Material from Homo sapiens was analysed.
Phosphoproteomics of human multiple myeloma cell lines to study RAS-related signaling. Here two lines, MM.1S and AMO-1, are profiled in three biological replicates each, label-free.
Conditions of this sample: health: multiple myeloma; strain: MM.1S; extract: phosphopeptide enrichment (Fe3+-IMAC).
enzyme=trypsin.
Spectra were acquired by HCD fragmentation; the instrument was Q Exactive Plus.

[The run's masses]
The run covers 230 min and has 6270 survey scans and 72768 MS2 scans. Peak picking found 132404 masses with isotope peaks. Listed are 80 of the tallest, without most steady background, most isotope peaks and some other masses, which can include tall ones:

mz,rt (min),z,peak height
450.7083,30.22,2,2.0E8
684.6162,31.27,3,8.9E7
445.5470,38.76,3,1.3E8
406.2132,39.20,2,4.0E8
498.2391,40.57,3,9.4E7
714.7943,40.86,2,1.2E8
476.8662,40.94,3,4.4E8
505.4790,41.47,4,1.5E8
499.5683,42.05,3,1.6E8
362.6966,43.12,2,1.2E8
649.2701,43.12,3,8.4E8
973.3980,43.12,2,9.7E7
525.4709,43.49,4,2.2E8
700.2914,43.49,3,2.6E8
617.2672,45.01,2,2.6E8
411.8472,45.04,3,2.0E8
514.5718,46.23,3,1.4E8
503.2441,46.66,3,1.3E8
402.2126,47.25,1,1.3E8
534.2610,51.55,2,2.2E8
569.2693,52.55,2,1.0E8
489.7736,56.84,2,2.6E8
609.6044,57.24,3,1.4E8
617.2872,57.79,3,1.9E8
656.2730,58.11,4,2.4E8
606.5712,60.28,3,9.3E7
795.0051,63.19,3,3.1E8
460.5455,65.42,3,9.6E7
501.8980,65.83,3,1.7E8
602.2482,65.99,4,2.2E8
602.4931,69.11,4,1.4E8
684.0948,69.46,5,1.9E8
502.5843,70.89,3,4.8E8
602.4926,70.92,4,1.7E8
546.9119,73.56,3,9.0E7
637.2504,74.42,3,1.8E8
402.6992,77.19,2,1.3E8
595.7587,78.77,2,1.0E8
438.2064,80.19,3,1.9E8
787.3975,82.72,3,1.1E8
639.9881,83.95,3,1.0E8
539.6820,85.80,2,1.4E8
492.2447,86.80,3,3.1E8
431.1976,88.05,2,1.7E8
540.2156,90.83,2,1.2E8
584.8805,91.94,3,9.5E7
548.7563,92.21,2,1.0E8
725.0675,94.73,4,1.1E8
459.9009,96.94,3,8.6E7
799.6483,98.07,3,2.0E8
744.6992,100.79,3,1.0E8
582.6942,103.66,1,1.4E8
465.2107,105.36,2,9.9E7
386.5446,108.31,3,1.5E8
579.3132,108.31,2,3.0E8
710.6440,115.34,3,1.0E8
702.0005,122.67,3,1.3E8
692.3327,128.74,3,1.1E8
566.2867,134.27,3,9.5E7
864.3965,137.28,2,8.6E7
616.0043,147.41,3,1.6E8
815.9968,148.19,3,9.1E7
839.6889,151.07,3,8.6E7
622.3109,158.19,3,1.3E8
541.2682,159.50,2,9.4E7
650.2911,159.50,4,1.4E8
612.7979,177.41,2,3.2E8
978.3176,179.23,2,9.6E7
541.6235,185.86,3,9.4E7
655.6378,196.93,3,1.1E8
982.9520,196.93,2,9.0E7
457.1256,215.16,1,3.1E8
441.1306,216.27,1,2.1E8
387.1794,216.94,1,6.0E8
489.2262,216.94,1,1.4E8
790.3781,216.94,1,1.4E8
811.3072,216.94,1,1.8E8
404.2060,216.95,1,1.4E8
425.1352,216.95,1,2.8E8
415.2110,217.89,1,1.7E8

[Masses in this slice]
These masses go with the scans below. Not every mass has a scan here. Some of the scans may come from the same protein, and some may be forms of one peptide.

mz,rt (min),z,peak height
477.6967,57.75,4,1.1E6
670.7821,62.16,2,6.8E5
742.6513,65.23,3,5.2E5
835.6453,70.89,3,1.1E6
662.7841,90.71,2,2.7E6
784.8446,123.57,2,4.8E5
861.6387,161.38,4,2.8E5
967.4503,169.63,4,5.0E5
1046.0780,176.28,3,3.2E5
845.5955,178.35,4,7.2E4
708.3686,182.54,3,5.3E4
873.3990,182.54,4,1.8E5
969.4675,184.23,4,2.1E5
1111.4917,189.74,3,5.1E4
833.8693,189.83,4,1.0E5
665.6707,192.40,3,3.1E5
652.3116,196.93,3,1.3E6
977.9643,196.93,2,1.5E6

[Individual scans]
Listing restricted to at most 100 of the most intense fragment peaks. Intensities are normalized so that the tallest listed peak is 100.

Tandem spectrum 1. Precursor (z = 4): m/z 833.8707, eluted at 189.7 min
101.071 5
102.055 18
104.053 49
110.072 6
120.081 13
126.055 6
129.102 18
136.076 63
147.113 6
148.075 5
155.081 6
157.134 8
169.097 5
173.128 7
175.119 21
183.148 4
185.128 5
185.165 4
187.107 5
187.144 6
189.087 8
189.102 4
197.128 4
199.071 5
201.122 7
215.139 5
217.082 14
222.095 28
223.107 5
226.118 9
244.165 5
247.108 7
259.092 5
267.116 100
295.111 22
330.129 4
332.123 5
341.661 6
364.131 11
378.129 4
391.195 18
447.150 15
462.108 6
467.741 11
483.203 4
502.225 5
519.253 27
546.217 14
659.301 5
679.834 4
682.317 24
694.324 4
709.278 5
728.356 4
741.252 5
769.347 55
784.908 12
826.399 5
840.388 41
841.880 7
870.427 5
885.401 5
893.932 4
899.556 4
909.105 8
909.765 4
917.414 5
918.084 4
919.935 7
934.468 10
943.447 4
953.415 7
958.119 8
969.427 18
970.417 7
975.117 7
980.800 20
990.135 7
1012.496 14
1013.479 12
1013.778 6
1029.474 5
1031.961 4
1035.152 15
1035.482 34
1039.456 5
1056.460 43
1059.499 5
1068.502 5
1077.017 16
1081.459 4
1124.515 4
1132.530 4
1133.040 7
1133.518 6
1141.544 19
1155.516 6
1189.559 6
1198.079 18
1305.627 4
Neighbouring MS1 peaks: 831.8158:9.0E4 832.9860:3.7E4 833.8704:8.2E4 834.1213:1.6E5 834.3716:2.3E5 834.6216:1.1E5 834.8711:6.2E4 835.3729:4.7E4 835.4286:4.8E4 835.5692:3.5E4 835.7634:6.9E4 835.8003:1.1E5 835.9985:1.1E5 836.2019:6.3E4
Ranking:
  MYS[Phospho]FDDVLEEGKRPPTMTVSEASYQSER | almost certain
Source protein: LIM domain only protein 7 (LMO7, Q8WWI1)
Fragment matches: y1 (175.12); y3 (391.20); y4 (519.25); y5 (682.32); y5++ (341.66); y6 (769.35); y7 (840.39); y8 (969.43); y9 (1056.46); y10 (1155.52); y15++ (841.88); y16++ (919.94); y18++ (1012.50); y19++ (1077.02); y20++ (1141.54); y21++ (1198.08); y23+++ (870.43); b2 (295.11); b3 (462.11); y4-NH3 (502.23); y19-NH3++ (1068.50); y20-H2O++ (1132.53); y20-NH3++ (1133.04); y21-NH3++ (1189.56); b3-H3PO4 (364.13); b6-H3PO4 (741.25); b8-H3PO4 (953.42); b20-H3PO4++ (1133.52); a2 (267.12); VS-H2O internal (169.10); TV-CO internal (173.13); VS internal (187.11); SE-CO internal (189.09); SE-H2O internal (199.07); TV internal (201.12); SE internal (217.08); EE internal (259.09); DDV internal (330.13); FDD internal (378.13); imm Q (101.07); imm E (102.06); imm M (104.05); imm F (120.08); imm Y (136.08)

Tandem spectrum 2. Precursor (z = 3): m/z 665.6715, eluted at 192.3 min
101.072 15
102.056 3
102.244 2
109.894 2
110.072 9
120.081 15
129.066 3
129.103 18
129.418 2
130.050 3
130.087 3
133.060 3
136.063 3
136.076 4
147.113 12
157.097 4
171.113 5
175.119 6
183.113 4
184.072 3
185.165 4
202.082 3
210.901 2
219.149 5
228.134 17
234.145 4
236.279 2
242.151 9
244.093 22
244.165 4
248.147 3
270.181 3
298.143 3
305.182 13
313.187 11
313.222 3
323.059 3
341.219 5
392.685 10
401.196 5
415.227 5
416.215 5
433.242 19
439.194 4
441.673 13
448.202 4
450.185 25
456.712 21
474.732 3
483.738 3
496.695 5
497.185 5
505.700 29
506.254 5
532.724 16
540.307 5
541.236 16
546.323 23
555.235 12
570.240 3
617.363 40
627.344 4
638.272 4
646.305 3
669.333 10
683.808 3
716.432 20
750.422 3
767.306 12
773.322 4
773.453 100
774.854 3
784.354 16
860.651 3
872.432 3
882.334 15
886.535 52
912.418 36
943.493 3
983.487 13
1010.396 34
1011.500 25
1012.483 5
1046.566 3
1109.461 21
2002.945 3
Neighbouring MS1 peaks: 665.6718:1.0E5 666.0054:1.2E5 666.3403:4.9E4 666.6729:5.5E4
Ranking:
  SNS[Phospho]RLEDQVIGVALQASK | highly likely
  S[Phospho]NSRLEDQVIGVALQASK | less likely
Positional isomers that this scan does not fully resolve.
Source protein: Glutamine and serine-rich protein 1 (QSER1, Q2KHR3)
Fragment matches, assuming the first: y1 (147.11); y2 (234.15); y3 (305.18); y4 (433.24); y5 (546.32); y6 (617.36); y7 (716.43); y8 (773.45); y9 (886.54); b2 (202.08); b5 (638.27); b6 (767.31); b7 (882.33); b7++ (441.67); b8 (1010.40); b8++ (505.70); b9 (1109.46); b9++ (555.24); y1-H2O (129.10); y1-NH3 (130.09); y4-H2O (415.23); y4-NH3 (416.22); b2-H2O (184.07); b6-H3PO4 (669.33); b7-H3PO4 (784.35); b7-H3PO4++ (392.69); b8-H3PO4 (912.42); b8-H3PO4++ (456.71); b8-H2O++ (496.70); b8-NH3++ (497.19); b16-H2O++ (872.43); GV internal (157.10); IG internal (171.11); QV internal (228.13); LQ internal (242.15); DQ internal (244.09); VIG internal (270.18); ALQ internal (313.19); QVI internal (341.22); imm Q (101.07); imm E (102.06)

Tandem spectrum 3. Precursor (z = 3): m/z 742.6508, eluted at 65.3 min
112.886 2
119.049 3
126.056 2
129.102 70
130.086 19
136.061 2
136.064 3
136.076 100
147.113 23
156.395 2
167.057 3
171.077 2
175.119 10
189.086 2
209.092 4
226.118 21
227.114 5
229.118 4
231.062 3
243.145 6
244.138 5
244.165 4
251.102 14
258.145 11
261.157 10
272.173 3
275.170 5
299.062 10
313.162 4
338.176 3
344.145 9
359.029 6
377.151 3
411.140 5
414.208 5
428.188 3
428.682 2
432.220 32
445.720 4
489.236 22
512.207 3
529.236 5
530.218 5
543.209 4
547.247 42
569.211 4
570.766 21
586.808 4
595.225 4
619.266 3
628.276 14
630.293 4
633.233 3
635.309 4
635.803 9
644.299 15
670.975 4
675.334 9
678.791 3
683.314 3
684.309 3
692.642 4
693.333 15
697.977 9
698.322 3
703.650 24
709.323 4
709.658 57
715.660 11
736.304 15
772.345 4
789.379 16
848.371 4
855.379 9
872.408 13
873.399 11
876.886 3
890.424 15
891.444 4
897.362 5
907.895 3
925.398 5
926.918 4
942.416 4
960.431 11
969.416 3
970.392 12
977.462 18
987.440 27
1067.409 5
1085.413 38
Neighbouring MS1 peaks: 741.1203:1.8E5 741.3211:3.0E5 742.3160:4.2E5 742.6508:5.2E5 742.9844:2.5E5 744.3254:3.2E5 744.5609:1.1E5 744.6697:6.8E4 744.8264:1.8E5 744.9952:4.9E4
Ranking:
  SRSTT[Phospho]ELDDYSTNKN[Deamidated]GNNK isolated at M+1 | more likely than not
  SRSTT[Phospho]ELDDYSTNKNGN[Deamidated]NK isolated at M+1 | less likely
Source protein: LIM domain only protein 7 (LMO7, Q8WWI1)
Fragment matches, assuming the first: y1 (147.11); y2 (261.16); y5 (547.25); y6 (675.33); y6++ (338.18); y7 (789.38); y8 (890.42); y8++ (445.72); y9 (977.46); y9++ (489.24); y10++ (570.77); y11++ (628.28); b2 (244.14); b4 (432.22); b7++ (428.19); b8 (970.39); b9 (1085.41); b9++ (543.21); b15++ (897.36); y1-H2O (129.10); y1-NH3 (130.09); y2-H2O (243.15); y5-NH3 (530.22); y7-NH3 (772.35); y8-NH3 (873.40); y9-NH3 (960.43); y17-H3PO4++ (942.42); b2-NH3 (227.11); b3-H2O (313.16); b4-H2O (414.21); b5-H2O (595.23); b6-H3PO4 (644.30); b8-H3PO4 (872.41); b9-H3PO4 (987.44); b9-H2O (1067.41); b11-H3PO4++ (619.27); b15-H3PO4++ (848.37); b16-H3PO4++ (876.89); parent-H3PO4+++ (709.66); parent-H2O+++ (736.30); ST-H2O internal (171.08); ST internal (189.09); LD internal (229.12); DD internal (231.06); YS internal (251.10); LDD internal (344.15); imm Y (136.08)

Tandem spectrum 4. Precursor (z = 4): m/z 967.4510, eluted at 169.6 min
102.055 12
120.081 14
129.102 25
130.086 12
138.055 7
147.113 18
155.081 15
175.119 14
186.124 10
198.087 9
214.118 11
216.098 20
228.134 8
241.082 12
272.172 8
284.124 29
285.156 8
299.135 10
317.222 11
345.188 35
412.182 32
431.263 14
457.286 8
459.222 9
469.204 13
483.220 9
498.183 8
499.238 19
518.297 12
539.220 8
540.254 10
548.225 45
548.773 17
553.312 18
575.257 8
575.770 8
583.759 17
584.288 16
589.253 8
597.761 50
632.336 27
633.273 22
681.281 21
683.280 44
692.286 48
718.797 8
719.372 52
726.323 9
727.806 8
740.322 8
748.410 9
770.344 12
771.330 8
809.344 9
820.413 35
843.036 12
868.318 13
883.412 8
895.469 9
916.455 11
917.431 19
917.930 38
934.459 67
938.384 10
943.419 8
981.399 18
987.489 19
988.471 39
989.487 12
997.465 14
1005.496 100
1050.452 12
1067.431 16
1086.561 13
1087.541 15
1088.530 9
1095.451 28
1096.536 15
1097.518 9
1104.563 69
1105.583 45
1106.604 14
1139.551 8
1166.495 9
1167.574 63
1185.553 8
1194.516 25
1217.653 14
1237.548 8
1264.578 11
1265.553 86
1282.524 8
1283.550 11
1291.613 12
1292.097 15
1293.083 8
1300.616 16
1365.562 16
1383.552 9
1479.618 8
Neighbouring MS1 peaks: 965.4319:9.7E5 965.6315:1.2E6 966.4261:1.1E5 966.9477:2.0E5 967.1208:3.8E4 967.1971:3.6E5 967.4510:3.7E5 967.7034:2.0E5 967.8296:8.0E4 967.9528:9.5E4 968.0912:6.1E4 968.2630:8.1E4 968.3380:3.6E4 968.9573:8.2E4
Ranking:
  STRPGS[Phospho]SDINVAPGEQGPDQEETNTLVANTSNSNGLK isolated at M+2 | about even
  STRPGSS[Phospho]DINVAPGEQGPDQEETNTLVANTSNSNGLK isolated at M+2 | less likely
Positional isomers that this scan does not fully resolve.
Source protein: Proton-coupled zinc antiporter SLC30A1 (SLC30A1, Q9Y6M5)
Fragment matches, assuming the first: y1 (147.11); y3 (317.22); y4 (431.26); y5 (518.30); y6 (632.34); y7 (719.37); y8 (820.41); y9 (934.46); y10 (1005.50); y11 (1104.56); y12 (1217.65); y25++ (1300.62); b3 (345.19); b8 (868.32); b9 (981.40); b10 (1095.45); b10++ (548.23); b11 (1194.52); b11++ (597.76); b12 (1265.55); b12++ (633.27); b22++ (1166.50); y1-H2O (129.10); y1-NH3 (130.09); y9-H2O (916.46); y9-NH3 (917.43); y9-NH3++ (459.22); y10-H2O (987.49); y10-NH3 (988.47); y11-H2O (1086.56); y11-NH3 (1087.54); y25-H2O++ (1291.61); y25-NH3++ (1292.10); b8-H3PO4 (770.34); b9-H3PO4 (883.41); b10-H3PO4 (997.47); b10-H3PO4++ (499.24); b10-H2O++ (539.22); b11-H3PO4 (1096.54); b11-H3PO4++ (548.77); b11-NH3++ (589.25); b12-H3PO4 (1167.57); b12-H3PO4++ (584.29); PG internal (155.08); NV-CO internal (186.12); TN-H2O internal (198.09); NV internal (214.12); TN internal (216.10); IN internal (228.13); PGE internal (284.12); NVA internal (285.16); PGEQ internal (412.18); PGEQG internal (469.20); imm E (102.06)

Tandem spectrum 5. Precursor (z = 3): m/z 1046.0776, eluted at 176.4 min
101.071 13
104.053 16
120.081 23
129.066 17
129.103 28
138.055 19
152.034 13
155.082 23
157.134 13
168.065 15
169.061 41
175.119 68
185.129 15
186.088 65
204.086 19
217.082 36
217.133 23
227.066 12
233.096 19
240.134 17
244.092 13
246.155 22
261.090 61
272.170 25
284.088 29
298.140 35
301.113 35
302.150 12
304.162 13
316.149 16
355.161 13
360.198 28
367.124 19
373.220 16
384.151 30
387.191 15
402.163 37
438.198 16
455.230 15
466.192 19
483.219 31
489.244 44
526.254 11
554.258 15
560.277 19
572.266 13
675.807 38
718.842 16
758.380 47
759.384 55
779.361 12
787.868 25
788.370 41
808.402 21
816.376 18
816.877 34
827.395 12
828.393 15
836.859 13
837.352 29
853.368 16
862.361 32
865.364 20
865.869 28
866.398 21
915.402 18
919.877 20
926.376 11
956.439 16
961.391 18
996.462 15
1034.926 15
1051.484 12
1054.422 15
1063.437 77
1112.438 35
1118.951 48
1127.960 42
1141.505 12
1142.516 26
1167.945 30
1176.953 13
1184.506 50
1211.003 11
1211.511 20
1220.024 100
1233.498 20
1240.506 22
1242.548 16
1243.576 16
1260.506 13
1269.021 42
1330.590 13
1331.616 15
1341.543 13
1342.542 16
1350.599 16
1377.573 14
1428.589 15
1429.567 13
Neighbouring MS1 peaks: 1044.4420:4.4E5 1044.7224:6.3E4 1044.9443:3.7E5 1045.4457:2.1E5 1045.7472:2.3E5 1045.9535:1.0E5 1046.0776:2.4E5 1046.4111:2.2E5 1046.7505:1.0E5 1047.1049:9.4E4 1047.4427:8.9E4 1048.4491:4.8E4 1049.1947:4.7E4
Ranking:
  GQDTVAIEGFT[Phospho]DEEDTES[Phospho]GGEGQYRER isolated at M+1 | about even
  GQDTVAIEGFT[Phospho]DEEDT[Phospho]ESGGEGQYRER isolated at M+1 | about even
Positional isomers that this scan does not fully resolve.
Source protein: Glutamine and serine-rich protein 1 (QSER1, Q2KHR3)
Fragment matches, assuming the first: y1 (175.12); y2 (304.16); y6 (808.40); y9 (1051.48); y9++ (526.25); b2 (186.09); b3 (301.11); b4 (402.16); b6 (572.27); y12-H3PO4 (1350.60); y12-H3PO4++ (675.81); y15-H3PO4++ (862.36); y16-H3PO4++ (919.88); y19-H3PO4++ (1112.44); y20-H3PO4++ (1176.95); y21-H3PO4++ (1233.50); y22-H3PO4++ (1269.02); b2-NH3 (169.06); b3-NH3 (284.09); b4-H2O (384.15); b5-H2O (483.22); b6-H2O (554.26); GGE internal (244.09); DTV-H2O internal (298.14); DTV internal (316.15); imm Q (101.07); imm F (120.08)

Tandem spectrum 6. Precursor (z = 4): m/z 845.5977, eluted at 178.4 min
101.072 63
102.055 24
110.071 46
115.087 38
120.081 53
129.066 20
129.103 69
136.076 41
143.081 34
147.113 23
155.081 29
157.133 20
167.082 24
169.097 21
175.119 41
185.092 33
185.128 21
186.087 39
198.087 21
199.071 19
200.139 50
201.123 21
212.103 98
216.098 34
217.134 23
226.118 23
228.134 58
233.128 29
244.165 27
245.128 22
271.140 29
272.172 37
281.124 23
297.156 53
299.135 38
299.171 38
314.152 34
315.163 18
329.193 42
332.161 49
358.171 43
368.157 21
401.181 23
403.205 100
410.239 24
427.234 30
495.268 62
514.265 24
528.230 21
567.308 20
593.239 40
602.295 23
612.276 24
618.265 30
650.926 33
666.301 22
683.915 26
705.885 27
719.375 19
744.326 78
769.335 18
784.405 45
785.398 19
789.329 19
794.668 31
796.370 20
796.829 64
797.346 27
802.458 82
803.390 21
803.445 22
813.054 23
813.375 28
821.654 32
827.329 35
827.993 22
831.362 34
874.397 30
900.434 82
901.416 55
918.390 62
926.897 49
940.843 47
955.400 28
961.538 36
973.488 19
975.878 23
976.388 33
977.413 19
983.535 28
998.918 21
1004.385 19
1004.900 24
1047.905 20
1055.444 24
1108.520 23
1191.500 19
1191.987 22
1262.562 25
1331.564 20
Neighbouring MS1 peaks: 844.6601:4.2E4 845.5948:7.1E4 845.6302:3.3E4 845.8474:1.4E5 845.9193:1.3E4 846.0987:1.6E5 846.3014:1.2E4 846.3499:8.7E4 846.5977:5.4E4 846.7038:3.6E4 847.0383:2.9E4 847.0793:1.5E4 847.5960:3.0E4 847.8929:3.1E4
Ranking:
  AAQSPFSIPNSSSGPYGS[Phospho]QDS[Phospho]VHSSPEDGGGGR | about even
  AAQSPFSIPNSSSGPY[Phospho]GSQDS[Phospho]VHSSPEDGGGGR | less likely
Positional isomers that this scan does not fully resolve.
Source protein: E3 ubiquitin-protein ligase ZNRF2 (ZNRF2, Q8NHG8), if the peptide is right
Fragment matches, assuming the first: y1 (175.12); y5 (403.21); y8 (744.33); y9 (831.36); y10 (918.39); y11 (1055.44); y11++ (528.23); b2 (143.08); b3 (271.14); b4 (358.17); b6 (602.30); y13-H3PO4++ (612.28); y19-H3PO4++ (975.88); y20-H3PO4++ (1004.39); y21-H3PO4++ (1047.91); b8-H2O (784.41); a2 (115.09); PNS-H2O internal (281.12); PNS internal (299.14); SPF-H2O internal (314.15); SPF internal (332.16); imm Q (101.07); imm E (102.06); imm H (110.07); imm F (120.08); imm Y (136.08)

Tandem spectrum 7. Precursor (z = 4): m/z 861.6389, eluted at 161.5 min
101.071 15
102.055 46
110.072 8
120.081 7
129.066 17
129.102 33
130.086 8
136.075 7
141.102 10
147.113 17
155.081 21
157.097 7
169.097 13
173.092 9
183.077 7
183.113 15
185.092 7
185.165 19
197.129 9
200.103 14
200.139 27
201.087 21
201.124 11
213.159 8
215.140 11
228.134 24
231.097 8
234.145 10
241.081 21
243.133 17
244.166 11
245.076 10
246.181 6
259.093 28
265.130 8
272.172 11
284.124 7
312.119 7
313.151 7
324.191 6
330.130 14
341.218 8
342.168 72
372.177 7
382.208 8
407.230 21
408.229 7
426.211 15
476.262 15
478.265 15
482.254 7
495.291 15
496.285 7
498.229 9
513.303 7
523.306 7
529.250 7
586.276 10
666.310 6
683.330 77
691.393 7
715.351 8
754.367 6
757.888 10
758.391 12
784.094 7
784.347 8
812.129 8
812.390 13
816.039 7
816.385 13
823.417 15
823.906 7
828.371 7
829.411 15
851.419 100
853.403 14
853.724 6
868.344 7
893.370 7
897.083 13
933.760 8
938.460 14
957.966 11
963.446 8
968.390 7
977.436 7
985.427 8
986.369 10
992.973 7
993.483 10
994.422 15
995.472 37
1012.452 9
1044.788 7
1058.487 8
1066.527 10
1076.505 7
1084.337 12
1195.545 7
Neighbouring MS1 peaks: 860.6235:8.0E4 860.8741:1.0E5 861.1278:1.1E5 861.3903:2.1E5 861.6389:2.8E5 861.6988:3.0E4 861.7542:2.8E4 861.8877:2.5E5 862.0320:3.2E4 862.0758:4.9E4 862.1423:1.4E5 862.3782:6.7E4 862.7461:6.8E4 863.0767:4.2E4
Ranking:
  QVLTAPGS[Phospho]AGQPRSEDEDSLEEAGSPAPGPC[Carbamidomethyl]PR isolated at M+1 | about even
  QVLTAPGSAGQPRS[Phospho]EDEDSLEEAGSPAPGPC[Carbamidomethyl]PR isolated at M+1 | less likely
  QVLTAPGSAGQPRSEDEDS[Phospho]LEEAGSPAPGPC[Carbamidomethyl]PR isolated at M+1 | less likely
Positional isomers that this scan does not fully resolve.
Source protein: Kelch domain-containing protein 4 (KLHDC4, Q8TBB5)
Fragment matches, assuming the first: y2 (272.17); y4 (529.25); y4++ (265.13); y5 (586.28); y6 (683.33); y6++ (342.17); y7 (754.37); y8 (851.42); y8++ (426.21); y10 (995.47); y12 (1195.55); b2 (228.13); b3 (341.22); b5 (513.30); b3-NH3 (324.19); b5-H2O (495.29); b17-H3PO4++ (853.40); b19-H2O++ (994.42); a1 (101.07); a2 (200.14); EEA-H2O internal (312.12); AGSP internal (313.15); EEA internal (330.13); LEE internal (372.18); imm E (102.06)

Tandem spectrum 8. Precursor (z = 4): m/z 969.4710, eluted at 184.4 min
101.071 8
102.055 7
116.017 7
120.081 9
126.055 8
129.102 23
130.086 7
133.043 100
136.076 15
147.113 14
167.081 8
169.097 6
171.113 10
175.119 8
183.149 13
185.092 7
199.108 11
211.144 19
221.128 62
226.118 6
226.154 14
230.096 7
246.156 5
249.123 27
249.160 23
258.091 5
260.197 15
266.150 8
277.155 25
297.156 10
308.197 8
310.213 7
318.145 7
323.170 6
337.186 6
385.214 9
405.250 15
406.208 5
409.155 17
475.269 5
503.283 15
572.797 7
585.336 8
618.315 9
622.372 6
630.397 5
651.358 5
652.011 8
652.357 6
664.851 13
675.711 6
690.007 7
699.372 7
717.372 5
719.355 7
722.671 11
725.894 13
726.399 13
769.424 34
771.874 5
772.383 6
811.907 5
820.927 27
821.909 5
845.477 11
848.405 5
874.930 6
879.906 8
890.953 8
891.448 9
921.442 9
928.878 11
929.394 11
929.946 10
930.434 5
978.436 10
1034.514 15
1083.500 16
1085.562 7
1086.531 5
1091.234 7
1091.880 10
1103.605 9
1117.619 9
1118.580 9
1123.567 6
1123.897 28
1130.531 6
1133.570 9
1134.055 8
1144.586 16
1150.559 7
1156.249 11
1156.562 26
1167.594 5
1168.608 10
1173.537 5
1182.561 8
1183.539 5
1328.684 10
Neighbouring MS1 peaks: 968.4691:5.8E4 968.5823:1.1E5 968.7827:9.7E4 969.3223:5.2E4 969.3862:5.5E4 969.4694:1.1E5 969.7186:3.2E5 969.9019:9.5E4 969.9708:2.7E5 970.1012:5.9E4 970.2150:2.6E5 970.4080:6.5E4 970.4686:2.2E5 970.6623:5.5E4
Ranking:
  TFC[Carbamidomethyl]PPPLPKPSSTTPTPLVSETGGNS[Phospho]PSDKVDNELK | more likely than not
  TFC[Carbamidomethyl]PPPLPKPSSTTPTPLVSET[Phospho]GGNSPSDKVDNELK | less likely
Positional isomers that this scan does not fully resolve.
Source protein: Glutamine and serine-rich protein 1 (QSER1, Q2KHR3)
Fragment matches, assuming the first: y1 (147.11); y2 (260.20); y4 (503.28); y5 (618.32); y6 (717.37); y7 (845.48); y10 (1144.59); y10++ (572.80); y18++ (978.44); y20++ (1083.50); y20+++ (722.67); y22++ (1182.56); y32+++ (1123.90); y33+++ (1156.25); b2 (249.12); b3 (409.16); b22++ (1168.61); b31+++ (1086.53); y1-H2O (129.10); y1-NH3 (130.09); y6-H2O (699.37); y15-H3PO4++ (771.87); y17-H3PO4++ (879.91); y20-H3PO4++ (1034.51); y22-H3PO4++ (1133.57); y22-H2O++ (1173.54); b10-NH3 (1118.58); a2 (221.13); PPL internal (308.20); PLV internal (310.21); PPPL internal (405.25); PPPLPK internal (630.40); imm E (102.06); imm F (120.08); imm C(cam) (133.04)

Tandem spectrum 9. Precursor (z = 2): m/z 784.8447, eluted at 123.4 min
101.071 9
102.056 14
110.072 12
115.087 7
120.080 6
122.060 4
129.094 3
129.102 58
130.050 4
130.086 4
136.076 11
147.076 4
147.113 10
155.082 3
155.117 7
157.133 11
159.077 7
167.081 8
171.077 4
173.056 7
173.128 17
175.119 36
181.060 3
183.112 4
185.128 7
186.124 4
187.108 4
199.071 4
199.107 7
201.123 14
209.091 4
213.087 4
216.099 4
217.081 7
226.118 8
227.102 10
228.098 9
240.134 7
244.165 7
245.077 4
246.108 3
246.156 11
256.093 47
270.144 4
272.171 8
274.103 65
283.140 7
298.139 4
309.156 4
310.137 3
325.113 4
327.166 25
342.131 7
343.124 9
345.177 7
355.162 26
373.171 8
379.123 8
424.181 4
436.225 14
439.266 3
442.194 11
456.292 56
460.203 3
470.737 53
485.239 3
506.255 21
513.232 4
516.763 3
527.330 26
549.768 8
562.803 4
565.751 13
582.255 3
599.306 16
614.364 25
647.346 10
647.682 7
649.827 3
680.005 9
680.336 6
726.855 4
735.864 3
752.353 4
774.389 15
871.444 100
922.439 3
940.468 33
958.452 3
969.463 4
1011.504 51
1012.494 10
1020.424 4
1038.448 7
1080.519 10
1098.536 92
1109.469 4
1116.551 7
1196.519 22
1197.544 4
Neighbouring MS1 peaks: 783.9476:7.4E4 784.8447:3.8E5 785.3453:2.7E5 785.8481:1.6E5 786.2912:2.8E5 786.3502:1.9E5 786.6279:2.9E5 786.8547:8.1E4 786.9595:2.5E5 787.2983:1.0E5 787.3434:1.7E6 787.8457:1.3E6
Ranking:
  GDTVSAS[Phospho]PC[Carbamidomethyl]SAPLAR | almost certain
Source protein: Superkiller complex protein 2 (SKIC2, Q15477)
Fragment matches: y1 (175.12); y2 (246.16); y4 (456.29); y5 (527.33); y6 (614.36); y7 (774.39); y8 (871.44); y8++ (436.23); y9 (1038.45); y10 (1109.47); y11 (1196.52); b2 (173.06); b3 (274.10); b4 (373.17); b5 (460.20); y4-NH3 (439.27); y9-H3PO4 (940.47); y9-H2O (1020.42); y9-H3PO4++ (470.74); y10-H3PO4 (1011.50); y10-H3PO4++ (506.26); y11-H3PO4 (1098.54); y11-H3PO4++ (549.77); y12-H3PO4++ (599.31); y13-H3PO4++ (649.83); b3-H2O (256.09); b4-H2O (355.16); b5-H2O (442.19); b6-H2O (513.23); a3 (246.11); a4 (345.18); LA-CO internal (157.13); SA internal (159.08); TV-CO internal (173.13); TV-H2O internal (183.11); LA internal (185.13); VS internal (187.11); DT-H2O internal (199.07); TV internal (201.12); DT internal (217.08)

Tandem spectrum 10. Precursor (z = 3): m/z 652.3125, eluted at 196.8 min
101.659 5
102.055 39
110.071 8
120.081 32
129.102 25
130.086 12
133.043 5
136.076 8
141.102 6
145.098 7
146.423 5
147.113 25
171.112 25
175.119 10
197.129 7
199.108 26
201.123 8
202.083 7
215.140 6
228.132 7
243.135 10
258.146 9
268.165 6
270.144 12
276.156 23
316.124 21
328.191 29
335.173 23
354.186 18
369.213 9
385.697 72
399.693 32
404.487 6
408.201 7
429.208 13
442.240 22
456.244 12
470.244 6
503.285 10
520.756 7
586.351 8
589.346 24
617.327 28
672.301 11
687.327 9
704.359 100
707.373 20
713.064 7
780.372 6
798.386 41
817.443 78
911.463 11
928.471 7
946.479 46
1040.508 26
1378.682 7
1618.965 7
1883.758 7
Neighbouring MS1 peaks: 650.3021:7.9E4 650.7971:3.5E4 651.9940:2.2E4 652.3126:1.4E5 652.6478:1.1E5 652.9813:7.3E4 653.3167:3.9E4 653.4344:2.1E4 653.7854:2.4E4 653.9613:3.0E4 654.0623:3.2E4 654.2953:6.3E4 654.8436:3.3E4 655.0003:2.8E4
Ranking:
  TPAVSIS[Phospho]C[Carbamidomethyl]LELSNNLEK | highly likely
  TPAVS[Phospho]ISC[Carbamidomethyl]LELSNNLEK | less likely
Positional isomers that this scan does not fully resolve.
Source protein: Proton-coupled zinc antiporter SLC30A1 (SLC30A1, Q9Y6M5)
Fragment matches, assuming the first: y1 (147.11); y2 (276.16); y4 (503.29); y5 (617.33); y6 (704.36); y7 (817.44); y8 (946.48); b2 (199.11); b3 (270.14); b4 (369.21); b5 (456.24); y1-H2O (129.10); y1-NH3 (130.09); y2-H2O (258.15); y6-NH3 (687.33); y8-H2O (928.47); b8-H3PO4 (798.39); b9-H3PO4 (911.46); b10-H3PO4 (1040.51); a2 (171.11); SI internal (201.12); SN internal (202.08); LE-CO internal (215.14); NL internal (228.13); LE internal (243.14); PAV internal (268.17); SNN internal (316.12); LSNN internal (429.21); imm E (102.06); imm C(cam) (133.04)

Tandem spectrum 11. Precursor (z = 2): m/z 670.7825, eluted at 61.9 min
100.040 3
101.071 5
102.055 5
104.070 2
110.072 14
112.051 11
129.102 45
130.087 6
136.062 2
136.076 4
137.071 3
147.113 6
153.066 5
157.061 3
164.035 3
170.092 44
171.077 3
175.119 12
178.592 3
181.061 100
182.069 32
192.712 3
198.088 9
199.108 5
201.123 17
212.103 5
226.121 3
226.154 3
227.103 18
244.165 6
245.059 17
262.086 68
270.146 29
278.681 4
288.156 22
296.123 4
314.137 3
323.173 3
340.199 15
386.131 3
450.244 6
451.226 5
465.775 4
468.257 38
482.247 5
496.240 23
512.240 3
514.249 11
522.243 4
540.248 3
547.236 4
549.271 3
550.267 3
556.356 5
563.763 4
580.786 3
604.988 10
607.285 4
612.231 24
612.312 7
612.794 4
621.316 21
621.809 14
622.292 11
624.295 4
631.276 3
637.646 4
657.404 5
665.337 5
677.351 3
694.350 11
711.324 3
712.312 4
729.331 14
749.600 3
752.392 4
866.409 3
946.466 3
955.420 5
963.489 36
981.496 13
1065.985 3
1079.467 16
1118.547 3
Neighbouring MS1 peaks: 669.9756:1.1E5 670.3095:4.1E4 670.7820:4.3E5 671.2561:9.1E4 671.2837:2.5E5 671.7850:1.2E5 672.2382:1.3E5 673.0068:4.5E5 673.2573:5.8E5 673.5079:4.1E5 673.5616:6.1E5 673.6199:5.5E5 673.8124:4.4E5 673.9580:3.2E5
Ranking:
  NM[Oxidation]PNKQPESS[Phospho]L | about even
  NM[Oxidation]PNKQPES[Phospho]SL | less likely
Positional isomers that this scan does not fully resolve.
Source protein: Proton-coupled zinc antiporter SLC30A1 (SLC30A1, Q9Y6M5)
Fragment matches, assuming the first: y3 (386.13); y5 (612.23); y9 (1079.47); y9++ (540.25); b2 (262.09); b6 (729.33); b8 (955.42); y2-H3PO4 (201.12); y3-H3PO4 (288.16); y5-H3PO4 (514.25); y9-H3PO4 (981.50); b2-CH4SO (198.09); b2-NH3 (245.06); b6-CH4SO (665.34); b6-H2O (711.32); b6-NH3 (712.31); PNK internal (340.20); PNKQ internal (468.26); PNKQPE internal (694.35); imm Q (101.07); imm E (102.06)

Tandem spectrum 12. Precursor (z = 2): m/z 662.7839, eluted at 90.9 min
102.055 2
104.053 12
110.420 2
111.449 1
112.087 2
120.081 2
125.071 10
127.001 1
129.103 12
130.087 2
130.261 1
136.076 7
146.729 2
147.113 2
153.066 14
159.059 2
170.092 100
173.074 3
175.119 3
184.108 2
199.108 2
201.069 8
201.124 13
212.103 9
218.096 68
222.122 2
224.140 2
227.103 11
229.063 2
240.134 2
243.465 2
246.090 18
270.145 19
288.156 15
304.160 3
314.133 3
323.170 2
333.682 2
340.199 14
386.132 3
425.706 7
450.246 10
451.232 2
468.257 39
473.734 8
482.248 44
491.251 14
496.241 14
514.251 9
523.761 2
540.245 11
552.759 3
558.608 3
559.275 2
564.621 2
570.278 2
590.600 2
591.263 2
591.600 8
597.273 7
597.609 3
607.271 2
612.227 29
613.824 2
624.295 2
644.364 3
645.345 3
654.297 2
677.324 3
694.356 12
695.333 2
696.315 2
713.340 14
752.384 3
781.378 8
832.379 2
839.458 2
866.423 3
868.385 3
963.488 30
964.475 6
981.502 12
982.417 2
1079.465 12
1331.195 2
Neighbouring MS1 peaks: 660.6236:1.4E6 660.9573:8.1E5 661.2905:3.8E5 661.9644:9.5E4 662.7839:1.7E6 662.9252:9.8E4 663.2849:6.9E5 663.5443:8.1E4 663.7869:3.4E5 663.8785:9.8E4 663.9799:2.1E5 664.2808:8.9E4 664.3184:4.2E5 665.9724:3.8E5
Ranking:
  NMPNKQPESS[Phospho]L | about even
  NMPNKQPES[Phospho]SL | about even
Positional isomers that this scan does not fully resolve.
Source protein: Proton-coupled zinc antiporter SLC30A1 (SLC30A1, Q9Y6M5)
Fragment matches, assuming the first: y3 (386.13); y5 (612.23); y7 (868.39); y8 (982.42); y9 (1079.47); y9++ (540.25); b2 (246.09); b6 (713.34); y2-H3PO4 (201.12); y3-H3PO4 (288.16); y5-H3PO4 (514.25); y9-H3PO4 (981.50); y9-H3PO4++ (491.25); b2-NH3 (229.06); b6-H2O (695.33); b6-NH3 (696.32); a2 (218.10); PES internal (314.13); PNK internal (340.20); PNKQ internal (468.26); imm E (102.06); imm M (104.05)

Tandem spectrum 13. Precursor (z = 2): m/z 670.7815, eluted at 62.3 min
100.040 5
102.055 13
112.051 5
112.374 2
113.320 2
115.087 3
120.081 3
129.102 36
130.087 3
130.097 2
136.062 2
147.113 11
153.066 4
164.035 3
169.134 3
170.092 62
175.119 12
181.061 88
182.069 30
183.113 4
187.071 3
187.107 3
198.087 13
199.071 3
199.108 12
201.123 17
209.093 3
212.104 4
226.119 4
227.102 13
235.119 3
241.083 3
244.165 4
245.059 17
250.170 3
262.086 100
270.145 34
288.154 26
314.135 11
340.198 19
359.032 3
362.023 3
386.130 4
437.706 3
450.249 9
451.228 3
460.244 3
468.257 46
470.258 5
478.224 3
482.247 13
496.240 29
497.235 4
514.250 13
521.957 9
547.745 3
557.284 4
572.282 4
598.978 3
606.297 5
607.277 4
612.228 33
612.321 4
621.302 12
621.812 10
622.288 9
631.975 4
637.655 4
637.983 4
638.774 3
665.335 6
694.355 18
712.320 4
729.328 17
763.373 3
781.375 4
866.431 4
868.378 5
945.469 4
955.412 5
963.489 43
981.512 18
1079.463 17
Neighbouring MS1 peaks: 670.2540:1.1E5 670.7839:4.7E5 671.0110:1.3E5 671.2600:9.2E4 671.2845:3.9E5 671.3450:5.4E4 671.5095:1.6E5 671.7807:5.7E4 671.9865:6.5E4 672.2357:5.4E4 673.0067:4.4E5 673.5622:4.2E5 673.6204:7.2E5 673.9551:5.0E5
Ranking:
  NM[Oxidation]PNKQPESS[Phospho]L | more likely than not
  NM[Oxidation]PNKQPES[Phospho]SL | less likely
Positional isomers that this scan does not fully resolve.
Source protein: Proton-coupled zinc antiporter SLC30A1 (SLC30A1, Q9Y6M5)
Fragment matches, assuming the first: y3 (386.13); y5 (612.23); y7 (868.38); y9 (1079.46); b2 (262.09); b6 (729.33); b8 (955.41); b8++ (478.22); y2-H3PO4 (201.12); y3-H3PO4 (288.15); y5-H3PO4 (514.25); y9-H3PO4 (981.51); b2-CH4SO (198.09); b2-NH3 (245.06); b6-CH4SO (665.34); b6-NH3 (712.32); PES internal (314.14); PNK internal (340.20); PNKQ internal (468.26); imm E (102.06)

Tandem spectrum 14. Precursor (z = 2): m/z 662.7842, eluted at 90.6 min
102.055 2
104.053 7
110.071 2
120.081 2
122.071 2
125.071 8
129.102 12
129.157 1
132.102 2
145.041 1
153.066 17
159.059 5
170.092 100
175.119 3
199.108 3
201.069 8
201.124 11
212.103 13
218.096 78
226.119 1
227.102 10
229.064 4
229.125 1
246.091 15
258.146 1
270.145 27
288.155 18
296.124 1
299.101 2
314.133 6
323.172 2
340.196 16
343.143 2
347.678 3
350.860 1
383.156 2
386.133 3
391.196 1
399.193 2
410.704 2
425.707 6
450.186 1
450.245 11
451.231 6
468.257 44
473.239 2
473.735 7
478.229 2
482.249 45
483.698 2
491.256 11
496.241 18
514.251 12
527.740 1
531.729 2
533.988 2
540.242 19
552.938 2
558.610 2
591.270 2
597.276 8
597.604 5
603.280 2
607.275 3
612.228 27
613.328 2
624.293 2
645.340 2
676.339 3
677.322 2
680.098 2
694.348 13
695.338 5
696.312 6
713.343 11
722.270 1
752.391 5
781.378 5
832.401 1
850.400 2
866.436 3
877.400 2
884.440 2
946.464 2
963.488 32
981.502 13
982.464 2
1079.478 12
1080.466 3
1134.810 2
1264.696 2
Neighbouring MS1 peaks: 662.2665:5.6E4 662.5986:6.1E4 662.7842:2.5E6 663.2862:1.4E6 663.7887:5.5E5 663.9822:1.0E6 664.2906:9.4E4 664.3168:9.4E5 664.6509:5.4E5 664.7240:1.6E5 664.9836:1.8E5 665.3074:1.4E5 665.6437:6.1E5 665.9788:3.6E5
Ranking:
  NMPNKQPESS[Phospho]L | highly likely
  NMPNKQPES[Phospho]SL | less likely
Positional isomers that this scan does not fully resolve.
Source protein: Proton-coupled zinc antiporter SLC30A1 (SLC30A1, Q9Y6M5)
Fragment matches, assuming the first: y1 (132.10); y2 (299.10); y3 (386.13); y5 (612.23); y9 (1079.48); y9++ (540.24); b2 (246.09); b3 (343.14); b6 (713.34); y2-H3PO4 (201.12); y3-H3PO4 (288.16); y5-H3PO4 (514.25); y6-H2O (722.27); y8-H3PO4 (884.44); y9-H3PO4 (981.50); y9-H3PO4++ (491.26); y9-NH3++ (531.73); b2-NH3 (229.06); b6-NH3 (696.31); a2 (218.10); PES-H2O internal (296.12); PES internal (314.13); PNK internal (340.20); PNKQ internal (468.26); PNKQPE internal (694.35); imm E (102.06); imm M (104.05)

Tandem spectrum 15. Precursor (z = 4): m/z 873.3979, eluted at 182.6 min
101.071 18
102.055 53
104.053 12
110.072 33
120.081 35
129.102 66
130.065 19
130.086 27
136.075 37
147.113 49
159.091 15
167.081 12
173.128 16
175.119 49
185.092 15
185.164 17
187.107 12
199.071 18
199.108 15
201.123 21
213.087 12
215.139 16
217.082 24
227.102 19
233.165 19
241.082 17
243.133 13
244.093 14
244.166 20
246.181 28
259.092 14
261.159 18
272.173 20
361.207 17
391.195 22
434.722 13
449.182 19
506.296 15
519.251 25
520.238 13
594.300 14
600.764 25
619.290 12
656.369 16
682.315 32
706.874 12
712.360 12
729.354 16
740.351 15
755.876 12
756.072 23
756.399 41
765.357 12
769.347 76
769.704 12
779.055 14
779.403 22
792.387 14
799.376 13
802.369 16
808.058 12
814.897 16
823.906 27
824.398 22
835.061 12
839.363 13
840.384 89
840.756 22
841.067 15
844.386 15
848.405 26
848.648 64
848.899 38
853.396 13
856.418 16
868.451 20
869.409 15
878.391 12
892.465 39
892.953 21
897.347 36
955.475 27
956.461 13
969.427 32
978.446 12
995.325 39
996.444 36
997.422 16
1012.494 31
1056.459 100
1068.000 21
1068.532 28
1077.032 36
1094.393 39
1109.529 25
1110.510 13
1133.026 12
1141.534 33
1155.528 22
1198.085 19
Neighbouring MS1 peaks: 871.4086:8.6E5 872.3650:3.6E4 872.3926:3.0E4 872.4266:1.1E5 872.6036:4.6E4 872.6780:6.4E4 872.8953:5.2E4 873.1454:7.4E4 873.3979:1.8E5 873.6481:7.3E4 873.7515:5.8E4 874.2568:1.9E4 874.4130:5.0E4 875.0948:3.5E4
Ranking:
  RMYS[Phospho]FDDVLEEGKRPPTMTVSEASYQSER isolated at M+2 | highly likely
Source protein: LIM domain only protein 7 (LMO7, Q8WWI1)
Fragment matches: y1 (175.12); y3 (391.20); y4 (519.25); y5 (682.32); y6 (769.35); y7 (840.38); y8 (969.43); y9 (1056.46); y10 (1155.53); y18++ (1012.49); y20++ (1141.53); y21++ (1198.09); b7 (995.33); b8 (1094.39); y20-NH3++ (1133.03); b4-H3PO4 (520.24); b7-H3PO4 (897.35); b7-H3PO4++ (449.18); b18-H3PO4++ (1068.00); parent-H3PO4++++ (848.41); imm Q (101.07); imm E (102.06); imm M (104.05); imm F (120.08); imm Y (136.08)

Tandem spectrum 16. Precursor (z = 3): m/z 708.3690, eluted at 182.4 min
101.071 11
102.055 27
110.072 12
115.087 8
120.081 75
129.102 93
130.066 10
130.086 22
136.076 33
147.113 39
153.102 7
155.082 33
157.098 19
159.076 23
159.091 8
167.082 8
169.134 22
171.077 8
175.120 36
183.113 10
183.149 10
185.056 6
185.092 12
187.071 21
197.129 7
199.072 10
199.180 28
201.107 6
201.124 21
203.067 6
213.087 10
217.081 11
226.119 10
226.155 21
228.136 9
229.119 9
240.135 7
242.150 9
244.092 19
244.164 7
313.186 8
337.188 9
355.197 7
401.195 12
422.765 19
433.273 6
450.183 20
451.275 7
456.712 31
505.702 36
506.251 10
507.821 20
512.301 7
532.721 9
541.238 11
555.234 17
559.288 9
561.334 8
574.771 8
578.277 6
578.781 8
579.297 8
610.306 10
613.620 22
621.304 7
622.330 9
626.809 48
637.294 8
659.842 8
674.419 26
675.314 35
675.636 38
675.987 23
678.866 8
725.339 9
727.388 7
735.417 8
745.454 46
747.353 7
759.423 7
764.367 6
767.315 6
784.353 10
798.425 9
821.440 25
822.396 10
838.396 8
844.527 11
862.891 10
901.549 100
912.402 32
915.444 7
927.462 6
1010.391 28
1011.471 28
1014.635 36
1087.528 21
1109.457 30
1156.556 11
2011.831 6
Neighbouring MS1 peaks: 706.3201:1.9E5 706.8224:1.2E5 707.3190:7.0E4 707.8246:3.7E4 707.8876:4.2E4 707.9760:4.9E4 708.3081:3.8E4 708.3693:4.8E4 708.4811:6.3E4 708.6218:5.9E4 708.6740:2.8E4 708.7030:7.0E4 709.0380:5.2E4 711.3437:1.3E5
Compared with scan 2, the neutral mass is about 128.09 Da heavier. The peaks in common include scan 2's b6, b8, b8++, b9, b9++ and y1. Moved by the same mass: scan 2's y3 to 433.27 (y4 here), y4 to 561.33 (y5 here), y5 to 674.42 (y6 here), y6 to 745.45 (y7 here), y7 to 844.53 (y8 here).
Ranking:
  SNS[Phospho]RLEDQVIGVALQASKK | more likely than not
  S[Phospho]NSRLEDQVIGVALQASKK | less likely
Positional isomers that this scan does not fully resolve.
Source protein: Glutamine and serine-rich protein 1 (QSER1, Q2KHR3)
Fragment matches, assuming the first: y1 (147.11); y4 (433.27); y5 (561.33); y6 (674.42); y7 (745.45); y8 (844.53); y8++ (422.77); y9 (901.55); y9++ (451.28); y10 (1014.64); y10++ (507.82); b6 (767.32); b8 (1010.39); b8++ (505.70); b9 (1109.46); b9++ (555.23); b13++ (725.34); y1-H2O (129.10); y1-NH3 (130.09); b2-NH3 (185.06); b7-H3PO4 (784.35); b8-H3PO4 (912.40); b8-H3PO4++ (456.71); b9-H3PO4 (1011.47); b9-H3PO4++ (506.25); GVA internal (228.14); ALQ internal (313.19); imm Q (101.07); imm E (102.06)

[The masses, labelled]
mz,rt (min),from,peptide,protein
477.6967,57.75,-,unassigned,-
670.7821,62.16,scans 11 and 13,NM[Oxidation]PNKQPESS[Phospho]L (site uncertain),SLC30A1
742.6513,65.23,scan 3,SRSTT[Phospho]ELDDYSTNKN[Deamidated]GNNK isolated at M+1 (uncertain),LMO7
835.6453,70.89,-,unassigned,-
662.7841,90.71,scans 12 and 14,NMPNKQPESS[Phospho]L (site uncertain),SLC30A1
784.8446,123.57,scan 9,GDTVSAS[Phospho]PC[Carbamidomethyl]SAPLAR,SKIC2
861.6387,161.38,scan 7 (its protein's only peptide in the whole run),QVLTAPGS[Phospho]AGQPRSEDEDSLEEAGSPAPGPC[Carbamidomethyl]PR isolated at M+1 (site uncertain),KLHDC4 (rests on one peptide)
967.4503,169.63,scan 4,STRPGS[Phospho]SDINVAPGEQGPDQEETNTLVANTSNSNGLK isolated at M+2 (site uncertain),SLC30A1
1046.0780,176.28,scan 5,GQDTVAIEGFT[Phospho]DEEDTES[Phospho]GGEGQYRER isolated at M+1 (site uncertain),QSER1
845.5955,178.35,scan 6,AAQSPFSIPNSSSGPYGS[Phospho]QDS[Phospho]VHSSPEDGGGGR (uncertain),"ZNRF2, if the peptide is right"
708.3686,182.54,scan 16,SNS[Phospho]RLEDQVIGVALQASKK (site uncertain),QSER1
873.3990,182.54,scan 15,RMYS[Phospho]FDDVLEEGKRPPTMTVSEASYQSER isolated at M+2,LMO7
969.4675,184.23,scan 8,TFC[Carbamidomethyl]PPPLPKPSSTTPTPLVSETGGNS[Phospho]PSDKVDNELK (site uncertain),QSER1
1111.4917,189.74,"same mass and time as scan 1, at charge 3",MYS[Phospho]FDDVLEEGKRPPTMTVSEASYQSER,LMO7
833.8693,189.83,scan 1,MYS[Phospho]FDDVLEEGKRPPTMTVSEASYQSER,LMO7
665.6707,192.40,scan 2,SNS[Phospho]RLEDQVIGVALQASK (site uncertain),QSER1
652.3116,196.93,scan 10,TPAVSIS[Phospho]C[Carbamidomethyl]LELSNNLEK (site uncertain),SLC30A1
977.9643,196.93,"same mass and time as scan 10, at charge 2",TPAVSIS[Phospho]C[Carbamidomethyl]LELSNNLEK (site uncertain),SLC30A1

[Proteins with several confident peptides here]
- Scans 1, 3 and 15: 3 peptides of LIM domain only protein 7 (LMO7, Q8WWI1). These scans cover residues 802-830 and 1421-1439 of its 1683 residues.
- Scans 2, 5, 8 and 16: 4 peptides of Glutamine and serine-rich protein 1 (QSER1, Q2KHR3). These scans cover residues 613-631, 1186-1221 and 1331-1357 of its 1735 residues.
- Scans 4, 10, 11, 12, 13 and 14: 3 peptides of Proton-coupled zinc antiporter SLC30A1 (SLC30A1, Q9Y6M5). These scans cover residues 167-203, 462-478 and 497-507 of its 507 residues.